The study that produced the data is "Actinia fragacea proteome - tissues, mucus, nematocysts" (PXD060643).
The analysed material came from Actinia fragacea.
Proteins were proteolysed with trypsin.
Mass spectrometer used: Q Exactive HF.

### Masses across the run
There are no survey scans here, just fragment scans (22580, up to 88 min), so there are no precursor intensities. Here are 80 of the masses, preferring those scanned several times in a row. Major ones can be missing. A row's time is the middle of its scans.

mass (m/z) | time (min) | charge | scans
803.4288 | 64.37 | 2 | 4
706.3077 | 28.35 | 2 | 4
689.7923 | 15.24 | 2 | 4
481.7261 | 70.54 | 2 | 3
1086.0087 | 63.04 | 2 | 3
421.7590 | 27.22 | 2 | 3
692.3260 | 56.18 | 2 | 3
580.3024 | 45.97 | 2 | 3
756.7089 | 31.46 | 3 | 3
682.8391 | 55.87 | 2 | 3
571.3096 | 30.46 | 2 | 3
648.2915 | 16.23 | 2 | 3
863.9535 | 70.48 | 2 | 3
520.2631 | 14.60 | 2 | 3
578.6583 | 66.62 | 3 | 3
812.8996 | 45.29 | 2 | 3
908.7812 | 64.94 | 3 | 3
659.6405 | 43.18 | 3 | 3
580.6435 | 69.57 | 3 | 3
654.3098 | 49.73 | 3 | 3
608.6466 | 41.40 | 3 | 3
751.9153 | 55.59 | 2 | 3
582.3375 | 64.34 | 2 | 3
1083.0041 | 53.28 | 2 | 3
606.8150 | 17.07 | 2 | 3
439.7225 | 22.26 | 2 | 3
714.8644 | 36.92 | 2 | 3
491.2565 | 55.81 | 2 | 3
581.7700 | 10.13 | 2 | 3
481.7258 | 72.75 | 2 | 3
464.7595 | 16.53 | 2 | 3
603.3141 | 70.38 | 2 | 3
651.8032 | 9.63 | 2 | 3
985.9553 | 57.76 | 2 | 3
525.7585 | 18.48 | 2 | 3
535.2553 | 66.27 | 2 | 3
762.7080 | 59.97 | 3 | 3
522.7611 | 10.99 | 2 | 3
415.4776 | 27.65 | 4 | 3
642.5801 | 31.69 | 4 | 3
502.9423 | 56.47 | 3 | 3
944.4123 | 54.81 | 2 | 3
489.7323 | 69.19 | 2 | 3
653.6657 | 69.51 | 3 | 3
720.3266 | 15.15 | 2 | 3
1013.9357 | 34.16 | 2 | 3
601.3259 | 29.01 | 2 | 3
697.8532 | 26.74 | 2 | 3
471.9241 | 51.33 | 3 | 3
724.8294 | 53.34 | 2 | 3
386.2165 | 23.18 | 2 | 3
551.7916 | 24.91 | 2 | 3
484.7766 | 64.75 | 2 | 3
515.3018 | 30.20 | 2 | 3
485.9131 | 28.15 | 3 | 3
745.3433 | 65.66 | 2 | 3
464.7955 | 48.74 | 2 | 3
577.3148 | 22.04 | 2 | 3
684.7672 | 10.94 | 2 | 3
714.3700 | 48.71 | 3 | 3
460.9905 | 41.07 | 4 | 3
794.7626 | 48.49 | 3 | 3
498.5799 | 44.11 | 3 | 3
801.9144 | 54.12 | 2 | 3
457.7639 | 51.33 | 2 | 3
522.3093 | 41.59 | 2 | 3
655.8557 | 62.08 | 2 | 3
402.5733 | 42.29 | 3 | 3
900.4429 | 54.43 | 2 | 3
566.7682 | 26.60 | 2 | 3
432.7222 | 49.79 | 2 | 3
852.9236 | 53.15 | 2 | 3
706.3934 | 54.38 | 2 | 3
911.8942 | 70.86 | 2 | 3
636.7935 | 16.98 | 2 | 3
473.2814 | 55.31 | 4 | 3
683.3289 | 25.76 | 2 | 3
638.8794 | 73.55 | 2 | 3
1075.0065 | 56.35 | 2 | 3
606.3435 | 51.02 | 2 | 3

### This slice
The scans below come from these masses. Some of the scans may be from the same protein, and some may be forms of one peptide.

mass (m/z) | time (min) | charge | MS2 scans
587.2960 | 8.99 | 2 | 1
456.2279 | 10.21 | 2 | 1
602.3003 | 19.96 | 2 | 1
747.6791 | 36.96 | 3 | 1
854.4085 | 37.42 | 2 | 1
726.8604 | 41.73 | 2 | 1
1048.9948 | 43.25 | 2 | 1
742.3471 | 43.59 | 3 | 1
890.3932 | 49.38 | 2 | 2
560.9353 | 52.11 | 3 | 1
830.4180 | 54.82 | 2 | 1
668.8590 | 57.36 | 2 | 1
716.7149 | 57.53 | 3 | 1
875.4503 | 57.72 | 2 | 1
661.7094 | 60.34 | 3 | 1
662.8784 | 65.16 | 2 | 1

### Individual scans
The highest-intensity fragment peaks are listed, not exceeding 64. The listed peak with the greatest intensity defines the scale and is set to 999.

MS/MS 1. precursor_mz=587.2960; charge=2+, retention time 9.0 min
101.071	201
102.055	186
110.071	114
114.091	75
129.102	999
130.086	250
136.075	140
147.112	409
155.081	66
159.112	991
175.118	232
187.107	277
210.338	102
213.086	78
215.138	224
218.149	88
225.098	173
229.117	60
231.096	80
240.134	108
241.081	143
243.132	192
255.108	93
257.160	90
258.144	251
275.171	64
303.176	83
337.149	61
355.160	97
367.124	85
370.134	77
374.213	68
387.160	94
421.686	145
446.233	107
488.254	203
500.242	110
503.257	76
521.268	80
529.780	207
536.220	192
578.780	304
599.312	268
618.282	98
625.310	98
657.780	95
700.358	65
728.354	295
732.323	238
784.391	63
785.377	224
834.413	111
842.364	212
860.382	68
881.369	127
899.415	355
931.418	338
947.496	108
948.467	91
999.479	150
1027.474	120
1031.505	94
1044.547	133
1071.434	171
Potential peptides: {"DRDIVEGNQK": "99%"}
From: Fimbrin (LOC116306387, A0A6P8J2J9, Actinia tenebrosa)
Fragment ions: 129.102 is y1-18 | 147.112 is y1 | 899.415 is b8 | 578.780 is precursor-17^2+ | 728.354 is b6 | 599.312 is b5 | 258.144 is y2-17 | 130.086 is y1-17 | 785.377 is b7 | 529.780 is y9^2+ | 101.071 is imm(Q) | 102.055 is imm(E) | 999.479 is a9 | 1027.474 is b9 | 500.242 is b4 | 446.233 is y4 | 387.160 is b3 | 255.108 is b2-17 | 257.160 is y2-18 | 521.268 is y9-17^2+ | 370.134 is b3-17 | 700.358 is a6 | 275.171 is y2

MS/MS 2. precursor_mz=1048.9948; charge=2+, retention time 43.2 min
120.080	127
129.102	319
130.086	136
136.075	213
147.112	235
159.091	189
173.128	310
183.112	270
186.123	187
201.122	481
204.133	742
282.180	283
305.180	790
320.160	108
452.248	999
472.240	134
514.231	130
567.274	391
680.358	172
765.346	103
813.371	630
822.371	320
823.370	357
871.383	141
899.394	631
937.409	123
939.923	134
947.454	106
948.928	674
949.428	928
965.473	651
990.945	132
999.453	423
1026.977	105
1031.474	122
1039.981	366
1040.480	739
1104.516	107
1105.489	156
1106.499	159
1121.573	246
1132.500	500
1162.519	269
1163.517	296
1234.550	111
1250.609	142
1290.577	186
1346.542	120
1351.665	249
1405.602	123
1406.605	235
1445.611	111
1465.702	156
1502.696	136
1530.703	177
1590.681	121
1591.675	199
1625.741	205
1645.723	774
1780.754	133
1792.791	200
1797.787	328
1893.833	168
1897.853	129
Potential peptides: {"VTVGDC[+57.0215]NTERPGMIDFTGK": "99%"}
From: Acyl-CoA-binding protein-like (LOC116298362, A0A6P8I5E6, Actinia tenebrosa)
Fragment ions: 452.248 is y4 | 949.428 is y17^2+ M+1 | 305.180 is y3 | 1645.723 is b15 | 204.133 is y2 | 1040.480 is precursor-17^2+ | 948.928 is y17^2+ | 965.473 is y9 | 899.394 is y16^2+ | 813.371 is y14^2+ | 1132.500 is b10 | 201.122 is b2 | 999.453 is y18^2+ | 567.274 is y5 | 1039.981 is precursor-18^2+ | 823.370 is b15^2+ | 1797.787 is y16 | 129.102 is y1-18 | 173.128 is a2 | 282.180 is b3-18 | 183.112 is b2-18 | 1351.665 is y12 | 1121.573 is y10 | 147.112 is y1 | 1625.741 is y14 | 1792.791 is b16 | 186.123 is y2-18 | 1530.703 is b14 | 680.358 is y6 | 1893.833 is b17 | 1465.702 is y13 | 1250.609 is y11 | 130.086 is y1-17 | 1502.696 is a14 | 939.923 is y17-18^2+ | 472.240 is b5 | 1780.754 is y16-17 | 990.945 is y18-17^2+ | 514.231 is int PGMID | 120.080 is imm(F) | 947.454 is y9-18

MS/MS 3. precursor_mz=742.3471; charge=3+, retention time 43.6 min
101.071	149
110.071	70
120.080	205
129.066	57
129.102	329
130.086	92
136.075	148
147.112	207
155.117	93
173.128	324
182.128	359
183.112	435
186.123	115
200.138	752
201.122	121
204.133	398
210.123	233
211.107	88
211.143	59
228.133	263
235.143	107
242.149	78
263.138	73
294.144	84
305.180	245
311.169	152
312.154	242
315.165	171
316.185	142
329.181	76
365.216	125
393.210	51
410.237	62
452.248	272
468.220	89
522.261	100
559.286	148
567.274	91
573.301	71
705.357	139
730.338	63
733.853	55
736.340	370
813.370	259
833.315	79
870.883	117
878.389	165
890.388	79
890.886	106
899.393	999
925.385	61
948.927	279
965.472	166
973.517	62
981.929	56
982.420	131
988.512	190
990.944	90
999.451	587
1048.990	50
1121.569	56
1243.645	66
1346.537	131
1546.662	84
Compared with scan 2, this peptide measures about 128.04 Da heavier. The peaks in common include that scan's y4, y5, y9, y10, y14^2+, y16^2+, y17^2+ and y18^2+.
Potential peptides: {"QVTVGDC[+57.0215]NTERPGMIDFTGK": "99%"}
From: Acyl-CoA-binding protein-like (LOC116298362, A0A6P8I5E6, Actinia tenebrosa)
Fragment ions: 899.393 is y16^2+ | 200.138 is a2 | 999.451 is y18^2+ | 183.112 is int VT-18 | 204.133 is y2 | 736.340 is precursor-18^3+ | 129.102 is y1-18 | 173.128 is int VT-28 | 948.927 is y17^2+ | 452.248 is y4 | 228.133 is b2 | 813.370 is y14^2+ | 305.180 is y3 | 312.154 is b3-17 | 210.123 is b2-18 | 147.112 is y1 | 120.080 is imm(F) | 965.472 is y9 | 878.389 is b16-18^2+ | 311.169 is b3-18 | 101.071 is a1 | 201.122 is int VT | 870.883 is y15^2+ | 186.123 is y2-18 | 890.886 is y16-17^2+ | 130.086 is y1-17 | 567.274 is y5 | 990.944 is y18-17^2+ | 211.107 is b2-17 | 890.388 is y16-18^2+ | 329.181 is b3 | 410.237 is b4-18 | 1121.569 is y10 | 1048.990 is y19^2+

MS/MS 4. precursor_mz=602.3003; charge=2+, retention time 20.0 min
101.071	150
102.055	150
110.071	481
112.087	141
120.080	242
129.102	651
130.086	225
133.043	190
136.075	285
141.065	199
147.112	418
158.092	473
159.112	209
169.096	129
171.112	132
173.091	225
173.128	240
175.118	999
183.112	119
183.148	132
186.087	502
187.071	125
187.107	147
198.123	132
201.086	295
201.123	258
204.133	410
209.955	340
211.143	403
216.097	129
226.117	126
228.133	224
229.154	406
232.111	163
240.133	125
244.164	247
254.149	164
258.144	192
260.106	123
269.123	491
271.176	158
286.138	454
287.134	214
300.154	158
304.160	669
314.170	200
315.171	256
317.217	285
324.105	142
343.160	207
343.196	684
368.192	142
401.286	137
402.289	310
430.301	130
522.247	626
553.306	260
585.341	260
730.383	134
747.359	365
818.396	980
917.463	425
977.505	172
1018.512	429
Potential peptides: {"NATVANTIDER": "99%"}
From: Fimbrin (LOC116306387, A0A6P8J2J9, Actinia tenebrosa)
Fragment ions: 175.118 is y1 | 818.396 is y7 | 343.196 is int ATVA | 304.160 is y2 | 186.087 is b2 | 269.123 is b3-18 | 158.092 is a2 | 1018.512 is y9 | 917.463 is y8 | 747.359 is y6 | 287.134 is b3 | 102.055 is imm(E) | 368.192 is b4-18 | 112.087 is imm(R-17)

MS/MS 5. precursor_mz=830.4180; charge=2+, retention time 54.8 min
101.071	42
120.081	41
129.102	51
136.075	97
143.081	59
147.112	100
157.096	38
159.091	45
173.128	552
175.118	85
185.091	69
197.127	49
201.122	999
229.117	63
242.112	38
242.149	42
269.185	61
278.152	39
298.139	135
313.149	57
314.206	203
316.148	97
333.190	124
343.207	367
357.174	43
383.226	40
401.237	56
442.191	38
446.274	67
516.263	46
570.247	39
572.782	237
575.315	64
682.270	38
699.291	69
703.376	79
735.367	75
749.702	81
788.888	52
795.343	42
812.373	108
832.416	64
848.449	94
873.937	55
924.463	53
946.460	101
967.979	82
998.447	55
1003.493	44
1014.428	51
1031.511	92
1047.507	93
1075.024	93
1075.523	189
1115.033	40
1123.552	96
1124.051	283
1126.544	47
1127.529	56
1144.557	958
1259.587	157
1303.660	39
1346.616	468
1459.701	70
Potential peptides: {"DIQNNGGIITLQDMK": "50%"}
From: Glutathione hydrolase 1 proenzyme-like (LOC116305715, A0A6P8J145, Actinia tenebrosa), if the peptide is right
Fragment ions: 201.122 is a2 | 147.112 is y1 | 848.449 is y7 | 735.367 is y6 | 229.117 is b2 | 129.102 is y1-18 | 357.174 is b3 | 101.071 is imm(Q) | 1303.660 is y12 | 278.152 is y2 | 682.270 is b7-17

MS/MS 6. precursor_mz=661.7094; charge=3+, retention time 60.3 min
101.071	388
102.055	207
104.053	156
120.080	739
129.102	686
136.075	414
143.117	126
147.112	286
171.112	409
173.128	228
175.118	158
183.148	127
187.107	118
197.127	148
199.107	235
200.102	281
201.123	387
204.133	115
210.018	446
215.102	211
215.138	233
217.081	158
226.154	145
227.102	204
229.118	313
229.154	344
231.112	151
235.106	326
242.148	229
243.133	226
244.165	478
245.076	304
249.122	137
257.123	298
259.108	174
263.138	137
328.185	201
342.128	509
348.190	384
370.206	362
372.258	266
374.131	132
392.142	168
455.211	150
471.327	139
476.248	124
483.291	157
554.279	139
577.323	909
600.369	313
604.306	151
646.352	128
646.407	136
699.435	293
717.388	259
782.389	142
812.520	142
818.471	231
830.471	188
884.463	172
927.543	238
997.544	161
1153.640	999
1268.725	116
Potential peptides: {"IGAQIYALPEDLVEVKPK": "99%"}
From: Fimbrin (LOC116306387, A0A6P8J2J9, Actinia tenebrosa)
Fragment ions: 1153.640 is y10 | 577.323 is y10^2+ | 129.102 is y1-18 | 342.128 is int PED | 244.165 is y2 | 136.075 is imm(Y) | 171.112 is b2 | 101.071 is imm(Q) | 348.190 is int IYA | 370.206 is b4 | 600.369 is y5 | 257.123 is int GAQ | 699.435 is y6 | 147.112 is y1 | 372.258 is y3 | 717.388 is b7 | 927.543 is y8 | 242.148 is b3 | 102.055 is imm(E) | 328.185 is int DLV | 830.471 is b8 | 483.291 is b5 | 455.211 is int LPED | 226.154 is y2-18 | 812.520 is y7 | 471.327 is y4 | 554.279 is int PEDLV | 646.352 is b6 | 143.117 is a2 | 476.248 is int AQIY

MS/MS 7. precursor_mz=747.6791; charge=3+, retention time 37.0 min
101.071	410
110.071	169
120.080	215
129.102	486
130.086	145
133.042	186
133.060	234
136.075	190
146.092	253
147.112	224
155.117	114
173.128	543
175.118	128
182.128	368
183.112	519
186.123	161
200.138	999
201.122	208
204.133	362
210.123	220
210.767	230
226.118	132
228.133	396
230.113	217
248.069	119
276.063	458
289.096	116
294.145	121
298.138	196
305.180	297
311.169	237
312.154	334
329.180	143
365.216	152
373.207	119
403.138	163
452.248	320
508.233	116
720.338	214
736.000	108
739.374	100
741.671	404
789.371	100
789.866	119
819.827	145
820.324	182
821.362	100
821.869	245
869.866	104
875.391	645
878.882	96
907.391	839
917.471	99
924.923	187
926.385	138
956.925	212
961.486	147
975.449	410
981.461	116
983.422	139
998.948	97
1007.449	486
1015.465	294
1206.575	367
Against scan 3, the neutral mass is about 16.00 Da heavier. The peaks in common include that scan's b2, b3, y1, y2, y3 and y4. Shifted by that mass, divided by the ion's charge: that scan's y9 to 981.461, y14^2+ to 821.362, y15^2+ to 878.882, y16^2+ to 907.391, y17^2+ to 956.925.
Potential peptides: {"QVTVGDC[+57.0215]NTERPGM[+15.9949]IDFTGK": "98%"}
From: Acyl-CoA-binding protein-like (LOC116298362, A0A6P8I5E6, Actinia tenebrosa)
Fragment ions: 200.138 is a2 | 907.391 is y16^2+ | 875.391 is y16-64^2+ | 173.128 is int VT-28 | 183.112 is int VT-18 | 129.102 is y1-18 | 1007.449 is y18^2+ | 276.063 is int DC[+57.0215] | 975.449 is y18-64^2+ | 101.071 is a1 | 741.671 is precursor-18^3+ | 228.133 is b2 | 204.133 is y2 | 312.154 is b3-17 | 452.248 is y4 | 305.180 is y3 | 311.169 is b3-18 | 147.112 is y1 | 210.123 is b2-18 | 120.080 is imm(F) | 956.925 is y17^2+ | 201.122 is int VT | 924.923 is y17-64^2+ | 133.042 is imm(C(cam)) | 186.123 is y2-18 | 130.086 is y1-17 | 329.180 is b3 | 789.866 is y14-64^2+ M+1 | 248.069 is int DC[+57.0215]-28 | 981.461 is y9 | 789.371 is y14-64^2+ | 821.362 is y14^2+ | 917.471 is y9-64 | 878.882 is y15^2+

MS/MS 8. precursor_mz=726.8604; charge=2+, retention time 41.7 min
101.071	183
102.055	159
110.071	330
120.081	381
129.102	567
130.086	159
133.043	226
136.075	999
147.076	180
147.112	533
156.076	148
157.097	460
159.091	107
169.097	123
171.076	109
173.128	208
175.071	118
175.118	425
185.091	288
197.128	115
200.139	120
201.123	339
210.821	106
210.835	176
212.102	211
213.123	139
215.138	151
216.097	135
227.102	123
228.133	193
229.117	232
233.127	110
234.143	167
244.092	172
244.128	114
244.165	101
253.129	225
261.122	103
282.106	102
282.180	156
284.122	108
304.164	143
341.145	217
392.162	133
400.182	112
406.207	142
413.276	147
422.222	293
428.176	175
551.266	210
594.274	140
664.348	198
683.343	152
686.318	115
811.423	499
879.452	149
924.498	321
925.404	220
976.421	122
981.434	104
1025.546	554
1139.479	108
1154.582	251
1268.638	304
Potential peptides: {"SPNETLFLESTSK": "90%"}
From: Ras-related GTP-binding protein C-like (LOC116300816, A0A6P8IFX9, Actinia tenebrosa)
Fragment ions: 129.102 is y1-18 | 1025.546 is y9 | 147.112 is y1 | 811.423 is y7 | 157.097 is a2 | 120.081 is imm(F) | 924.498 is y8 | 1268.638 is y11 | 422.222 is y4 | 185.091 is b2 | 1154.582 is y10 | 341.145 is int PNE | 551.266 is y5 | 664.348 is y6 | 428.176 is b4 | 234.143 is y2 | 102.055 is imm(E) | 130.086 is y1-17 | 683.343 is y12^2+ | 406.207 is y7^2+ | 400.182 is a4 | 282.106 is b3-17

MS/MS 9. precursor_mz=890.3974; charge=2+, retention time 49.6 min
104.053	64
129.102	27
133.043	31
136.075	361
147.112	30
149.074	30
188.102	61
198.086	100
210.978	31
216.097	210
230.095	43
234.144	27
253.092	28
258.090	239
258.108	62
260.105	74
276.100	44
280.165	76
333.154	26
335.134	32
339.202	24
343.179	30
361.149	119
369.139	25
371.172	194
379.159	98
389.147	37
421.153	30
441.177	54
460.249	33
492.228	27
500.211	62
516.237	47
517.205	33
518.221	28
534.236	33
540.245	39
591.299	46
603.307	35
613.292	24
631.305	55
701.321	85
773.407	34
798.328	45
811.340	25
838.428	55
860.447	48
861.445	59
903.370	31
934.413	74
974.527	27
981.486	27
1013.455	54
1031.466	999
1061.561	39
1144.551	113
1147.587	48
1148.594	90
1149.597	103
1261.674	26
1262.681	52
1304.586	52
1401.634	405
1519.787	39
Potential peptides: {"NTYPC[+57.0215]LPPMDVEESK": "99%"}
From: Fimbrin (LOC116306387, A0A6P8J2J9, Actinia tenebrosa)
Fragment ions: 1031.466 is y9 | 1401.634 is y12 | 136.075 is imm(Y) | 258.090 is int PC[+57.0215] | 216.097 is b2 | 371.172 is int PC[+57.0215]L | 361.149 is b3-18 | 1144.551 is y10 | 198.086 is b2-18 | 379.159 is b3 | 701.321 is y12^2+ | 934.413 is y8 | 104.053 is imm(M) | 188.102 is a2 | 1013.455 is y9-18 | 441.177 is int PPMD | 1304.586 is y11 | 516.237 is y9^2+ | 591.299 is y5 | 230.095 is int PC[+57.0215]-28 | 540.245 is int PPMDV | 534.236 is int YPC[+57.0215]L | 133.043 is imm(C(cam)) | 147.112 is y1 | 421.153 is int YPC[+57.0215] | 492.228 is y4 | 129.102 is y1-18 | 234.144 is y2

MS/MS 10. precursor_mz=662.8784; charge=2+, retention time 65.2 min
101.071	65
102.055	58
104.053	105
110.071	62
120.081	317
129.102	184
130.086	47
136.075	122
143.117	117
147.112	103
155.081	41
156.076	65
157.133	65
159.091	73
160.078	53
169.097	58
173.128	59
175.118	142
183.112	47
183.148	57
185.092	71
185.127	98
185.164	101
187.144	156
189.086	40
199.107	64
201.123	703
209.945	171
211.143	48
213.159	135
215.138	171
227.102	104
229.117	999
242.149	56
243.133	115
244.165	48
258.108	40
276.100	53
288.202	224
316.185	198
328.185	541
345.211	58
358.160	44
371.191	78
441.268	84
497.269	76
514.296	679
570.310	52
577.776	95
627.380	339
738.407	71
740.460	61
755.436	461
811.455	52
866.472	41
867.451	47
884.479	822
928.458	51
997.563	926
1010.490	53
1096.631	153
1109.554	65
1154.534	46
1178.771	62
Potential peptides: {"DLVLEQLPEIR": "99%"}
From: Zinc finger MYND domain-containing protein 10 (LOC116287347, A0A6P8H0D0, Actinia tenebrosa)
Fragment ions: 229.117 is b2 | 997.563 is y8 | 884.479 is y7 | 201.123 is a2 | 514.296 is y4 | 328.185 is b3 | 755.436 is y6 | 627.380 is y5 | 288.202 is y2 | 215.138 is int LE-28 | 1096.631 is y9 | 175.118 is y1 | 213.159 is int LV | 243.133 is int LE | 227.102 is int PE | 185.164 is int LV-28 | 441.268 is b4 | 371.191 is int LEQ | 497.269 is y4-17 | 738.407 is y6-17 | 101.071 is imm(Q) | 199.107 is int PE-28 | 102.055 is imm(E) | 183.148 is int LP-28 | 242.149 is int QL | 811.455 is b7 | 570.310 is b5 | 211.143 is int LP | 867.451 is y7-17 | 866.472 is y7-18 | 258.108 is int EQ

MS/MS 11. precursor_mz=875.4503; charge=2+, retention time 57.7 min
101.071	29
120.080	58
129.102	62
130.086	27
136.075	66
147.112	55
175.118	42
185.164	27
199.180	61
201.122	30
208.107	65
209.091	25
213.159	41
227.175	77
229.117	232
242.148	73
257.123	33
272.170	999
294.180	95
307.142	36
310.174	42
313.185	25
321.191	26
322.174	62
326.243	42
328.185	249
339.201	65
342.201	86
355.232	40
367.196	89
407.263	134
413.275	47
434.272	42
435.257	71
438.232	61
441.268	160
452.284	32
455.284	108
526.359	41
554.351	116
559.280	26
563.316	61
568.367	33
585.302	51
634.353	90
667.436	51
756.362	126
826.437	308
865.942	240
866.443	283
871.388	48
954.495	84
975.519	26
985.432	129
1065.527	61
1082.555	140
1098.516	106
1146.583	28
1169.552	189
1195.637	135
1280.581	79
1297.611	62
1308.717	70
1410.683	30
Potential peptides: {"EPLLQAINDGNFAGYK": "90%"}
From: Uncharacterized protein LOC116289804 (LOC116289804, A0A6P8HAH5, Actinia tenebrosa)
Fragment ions: 1169.552 is y11 | 985.432 is y9 | 756.362 is y7 | 1098.516 is y10 | 634.353 is b6-18 | 367.196 is y3 | 1280.581 is y12-17 | 435.257 is b4-18 | 136.075 is imm(Y) | 322.174 is b3-18 | 1297.611 is y12 | 129.102 is y1-18 | 438.232 is y4 | 563.316 is b5-18 | 120.080 is imm(F) | 147.112 is y1 | 585.302 is y5 | 871.388 is y8 | 310.174 is y2 | 355.232 is int LLQ | 452.284 is int PLLQ | 1410.683 is y13 | 101.071 is imm(Q) | 130.086 is y1-17 | 209.091 is b2-18 | 313.185 is int LQA

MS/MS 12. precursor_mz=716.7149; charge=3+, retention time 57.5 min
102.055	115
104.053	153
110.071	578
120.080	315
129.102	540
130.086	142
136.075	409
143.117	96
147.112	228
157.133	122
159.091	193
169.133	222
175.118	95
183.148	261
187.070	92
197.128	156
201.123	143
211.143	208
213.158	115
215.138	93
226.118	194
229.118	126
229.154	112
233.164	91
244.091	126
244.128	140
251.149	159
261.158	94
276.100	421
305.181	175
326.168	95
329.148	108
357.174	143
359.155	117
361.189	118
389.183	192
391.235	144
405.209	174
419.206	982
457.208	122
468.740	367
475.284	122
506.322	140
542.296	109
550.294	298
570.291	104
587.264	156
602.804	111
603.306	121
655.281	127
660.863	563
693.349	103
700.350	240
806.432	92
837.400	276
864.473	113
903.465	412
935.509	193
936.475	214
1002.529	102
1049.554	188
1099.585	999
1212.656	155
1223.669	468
Potential peptides: {"DKDLDIHVIPVWNQGITGK": "90%"}
From: Neuroendocrine convertase 1-like (LOC116301779, A0A6P8IIS0, Actinia tenebrosa)
Fragment ions: 1099.585 is y10 | 419.206 is b7^2+ | 110.071 is imm(H) | 129.102 is y1-18 | 903.465 is y8 | 468.740 is b8^2+ | 550.294 is y10^2+ | 837.400 is b7 | 183.148 is int IP-28 | 700.350 is b6 | 147.112 is y1 | 169.133 is int PV-28 | 936.475 is b8 | 211.143 is int IP | 226.118 is b2-18 | 159.091 is imm(W) | 1049.554 is b9 | 305.181 is y3 | 251.149 is int IH | 197.128 is int PV | 587.264 is b5 | 1212.656 is y11 | 201.123 is y4-17^2+ | 130.086 is y1-17 | 244.128 is b2 | 229.118 is int DL | 475.284 is y5 | 359.155 is b3 | 213.158 is int VI | 1002.529 is y9 | 215.138 is int IT

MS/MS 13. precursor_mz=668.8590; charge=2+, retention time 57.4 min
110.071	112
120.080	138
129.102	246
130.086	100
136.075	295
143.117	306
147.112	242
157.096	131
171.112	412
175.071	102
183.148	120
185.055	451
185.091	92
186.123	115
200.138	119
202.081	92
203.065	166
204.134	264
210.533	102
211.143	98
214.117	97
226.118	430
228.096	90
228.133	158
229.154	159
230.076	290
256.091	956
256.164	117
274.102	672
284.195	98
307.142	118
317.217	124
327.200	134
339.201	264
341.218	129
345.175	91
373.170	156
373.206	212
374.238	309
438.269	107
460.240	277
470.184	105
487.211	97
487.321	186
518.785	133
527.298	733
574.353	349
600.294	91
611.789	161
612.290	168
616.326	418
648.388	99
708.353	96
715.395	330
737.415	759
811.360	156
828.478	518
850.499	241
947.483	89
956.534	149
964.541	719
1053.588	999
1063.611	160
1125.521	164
Potential peptides: none found

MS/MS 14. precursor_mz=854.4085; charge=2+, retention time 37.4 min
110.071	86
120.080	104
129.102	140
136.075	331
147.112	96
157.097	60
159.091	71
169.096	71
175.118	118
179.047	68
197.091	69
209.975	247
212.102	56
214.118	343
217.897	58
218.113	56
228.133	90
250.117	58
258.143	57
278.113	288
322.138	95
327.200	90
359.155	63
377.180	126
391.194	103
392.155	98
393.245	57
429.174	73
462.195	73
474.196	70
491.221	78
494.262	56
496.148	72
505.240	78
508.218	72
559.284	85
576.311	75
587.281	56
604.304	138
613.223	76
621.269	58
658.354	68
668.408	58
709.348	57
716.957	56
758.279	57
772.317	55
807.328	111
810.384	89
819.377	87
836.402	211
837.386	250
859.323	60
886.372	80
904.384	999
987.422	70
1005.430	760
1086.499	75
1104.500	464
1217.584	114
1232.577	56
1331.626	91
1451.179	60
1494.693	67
Potential peptides: {"VNYNLVTPGETDEEK": "99%"}
From: Fimbrin (LOC116306387, A0A6P8J2J9, Actinia tenebrosa)
Fragment ions: 904.384 is y8 | 1005.430 is y9 | 1104.500 is y10 | 214.118 is b2 | 136.075 is imm(Y) | 278.113 is int NY | 129.102 is y1-18 | 604.304 is b5 | 377.180 is b3 | 1217.584 is y11 | 807.328 is y7 | 391.194 is int YNL | 392.155 is int NYN | 147.112 is y1 | 1331.626 is y12 | 327.200 is int NLV | 228.133 is int NL | 886.372 is y8-18 | 491.221 is b4 | 505.240 is int NYNL | 576.311 is a5 | 1086.499 is y10-18 | 987.422 is y9-18 | 474.196 is b4-17 | 197.091 is b2-17 | 1494.693 is y13 | 621.269 is y5 | 250.117 is int NY-28 | 258.143 is y2-18 | 587.281 is b5-17

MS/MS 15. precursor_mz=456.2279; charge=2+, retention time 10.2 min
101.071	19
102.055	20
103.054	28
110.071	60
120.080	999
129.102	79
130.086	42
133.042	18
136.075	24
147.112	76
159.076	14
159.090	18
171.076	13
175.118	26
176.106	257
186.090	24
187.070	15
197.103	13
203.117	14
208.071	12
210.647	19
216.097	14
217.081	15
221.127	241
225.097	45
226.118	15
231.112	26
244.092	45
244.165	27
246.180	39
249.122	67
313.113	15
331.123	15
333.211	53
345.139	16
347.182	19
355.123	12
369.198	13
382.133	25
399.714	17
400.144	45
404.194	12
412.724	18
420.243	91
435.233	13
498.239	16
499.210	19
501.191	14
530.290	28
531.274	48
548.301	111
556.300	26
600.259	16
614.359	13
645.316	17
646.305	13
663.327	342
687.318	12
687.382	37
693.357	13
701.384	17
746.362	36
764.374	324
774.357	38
Potential peptides: {"FTDQSSVK": "99%"}
From: Collagen alpha-1(XII) chain-like isoform X1 (LOC116294037, A0A6P8HM18, Actinia tenebrosa)
Fragment ions: 120.080 is imm(F) | 663.327 is y6 | 764.374 is y7 | 221.127 is a2 | 548.301 is y5 | 420.243 is y4 | 129.102 is y1-18 | 147.112 is y1 | 249.122 is b2 | 333.211 is y3 | 531.274 is y5-17 | 244.092 is int DQ | 130.086 is y1-17 | 246.180 is y2 | 746.362 is y7-18 | 530.290 is y5-18 | 231.112 is b2-18 | 101.071 is imm(Q) | 645.316 is y6-18 | 345.139 is int TDQ | 217.081 is int TD | 313.113 is int DQS-18 | 331.123 is int DQS | 216.097 is int QS | 646.305 is y6-17

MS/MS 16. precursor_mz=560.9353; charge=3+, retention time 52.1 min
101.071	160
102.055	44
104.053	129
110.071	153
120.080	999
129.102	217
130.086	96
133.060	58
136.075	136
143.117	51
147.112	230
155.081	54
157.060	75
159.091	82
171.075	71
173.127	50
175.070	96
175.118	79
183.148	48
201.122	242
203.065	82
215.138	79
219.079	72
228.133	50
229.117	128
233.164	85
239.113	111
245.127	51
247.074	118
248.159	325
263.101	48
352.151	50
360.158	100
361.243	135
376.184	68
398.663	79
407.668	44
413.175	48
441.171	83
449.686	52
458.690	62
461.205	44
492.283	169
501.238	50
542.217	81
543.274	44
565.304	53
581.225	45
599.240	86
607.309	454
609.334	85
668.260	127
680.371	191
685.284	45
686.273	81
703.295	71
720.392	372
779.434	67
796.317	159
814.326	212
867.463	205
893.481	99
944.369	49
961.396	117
Potential peptides: {"SDTHTGSQFLDMLTK": "99%"}
From: Fimbrin (LOC116306387, A0A6P8J2J9, Actinia tenebrosa)
Fragment ions: 120.080 is imm(F) | 607.309 is y5 | 720.392 is y6 | 248.159 is y2 | 201.122 is int LD-28 | 147.112 is y1 | 129.102 is y1-18 | 814.326 is b8 | 867.463 is y7 | 492.283 is y4 | 101.071 is imm(Q) | 796.317 is b8-18 | 110.071 is imm(H) | 361.243 is y3 | 104.053 is imm(M) | 229.117 is int LD | 668.260 is b7-18 | 247.074 is int DM | 961.396 is b9 | 239.113 is int TH | 360.158 is int LDM | 175.070 is a2 | 130.086 is y1-17 | 599.240 is b6 | 441.171 is b4 | 203.065 is b2 | 542.217 is b5 | 686.273 is b7 | 215.138 is int LT | 398.663 is b8-18^2+ | 219.079 is int DM-28 | 376.184 is int FLD | 944.369 is b9-17 | 413.175 is a4 | 581.225 is b6-18 | 407.668 is b8^2+ | 461.205 is int DMLT

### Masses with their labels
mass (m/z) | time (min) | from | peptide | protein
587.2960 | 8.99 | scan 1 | DRDIVEGNQK | Fimbrin (A0A6P8J2J9)
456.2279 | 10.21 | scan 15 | FTDQSSVK | Collagen alpha-1(XII) chain-like isoform X1 (A0A6P8HM18)
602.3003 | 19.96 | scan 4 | NATVANTIDER | Fimbrin (A0A6P8J2J9)
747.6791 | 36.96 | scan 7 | QVTVGDC[+57.0215]NTERPGM[+15.9949]IDFTGK | Acyl-CoA-binding protein-like (A0A6P8I5E6)
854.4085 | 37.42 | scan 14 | VNYNLVTPGETDEEK | Fimbrin (A0A6P8J2J9)
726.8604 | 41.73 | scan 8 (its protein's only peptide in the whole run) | SPNETLFLESTSK | Ras-related GTP-binding protein C-like (A0A6P8IFX9) (rests on one peptide)
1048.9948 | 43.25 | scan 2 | VTVGDC[+57.0215]NTERPGMIDFTGK | Acyl-CoA-binding protein-like (A0A6P8I5E6)
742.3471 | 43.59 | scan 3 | QVTVGDC[+57.0215]NTERPGMIDFTGK | Acyl-CoA-binding protein-like (A0A6P8I5E6)
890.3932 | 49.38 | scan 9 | NTYPC[+57.0215]LPPMDVEESK | Fimbrin (A0A6P8J2J9)
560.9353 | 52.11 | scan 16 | SDTHTGSQFLDMLTK | Fimbrin (A0A6P8J2J9)
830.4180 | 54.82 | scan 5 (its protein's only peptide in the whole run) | DIQNNGGIITLQDMK (only a guess) | Glutathione hydrolase 1 proenzyme-like (A0A6P8J145), if the peptide is right (rests on one peptide)
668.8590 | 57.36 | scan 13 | no label | -
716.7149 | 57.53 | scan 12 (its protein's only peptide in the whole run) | DKDLDIHVIPVWNQGITGK | Neuroendocrine convertase 1-like (A0A6P8IIS0) (rests on one peptide)
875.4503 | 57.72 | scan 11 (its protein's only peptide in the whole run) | EPLLQAINDGNFAGYK | Uncharacterized protein LOC116289804 (A0A6P8HAH5) (rests on one peptide)
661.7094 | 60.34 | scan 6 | IGAQIYALPEDLVEVKPK | Fimbrin (A0A6P8J2J9)
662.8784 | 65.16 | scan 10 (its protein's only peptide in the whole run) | DLVLEQLPEIR | Zinc finger MYND domain-containing protein 10 (A0A6P8H0D0) (rests on one peptide)

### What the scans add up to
- Scans 1, 4, 6, 9, 14 and 16: 6 peptides of Fimbrin (LOC116306387, A0A6P8J2J9, Actinia tenebrosa). These scans cover residues 113-127, 202-212, 382-391, 402-416, 602-616 and 630-647 of its 676 residues.
- Scans 2, 3 and 7: 2 peptides of Acyl-CoA-binding protein-like (LOC116298362, A0A6P8I5E6, Actinia tenebrosa). These scans cover residues 33-52 of its 87 residues.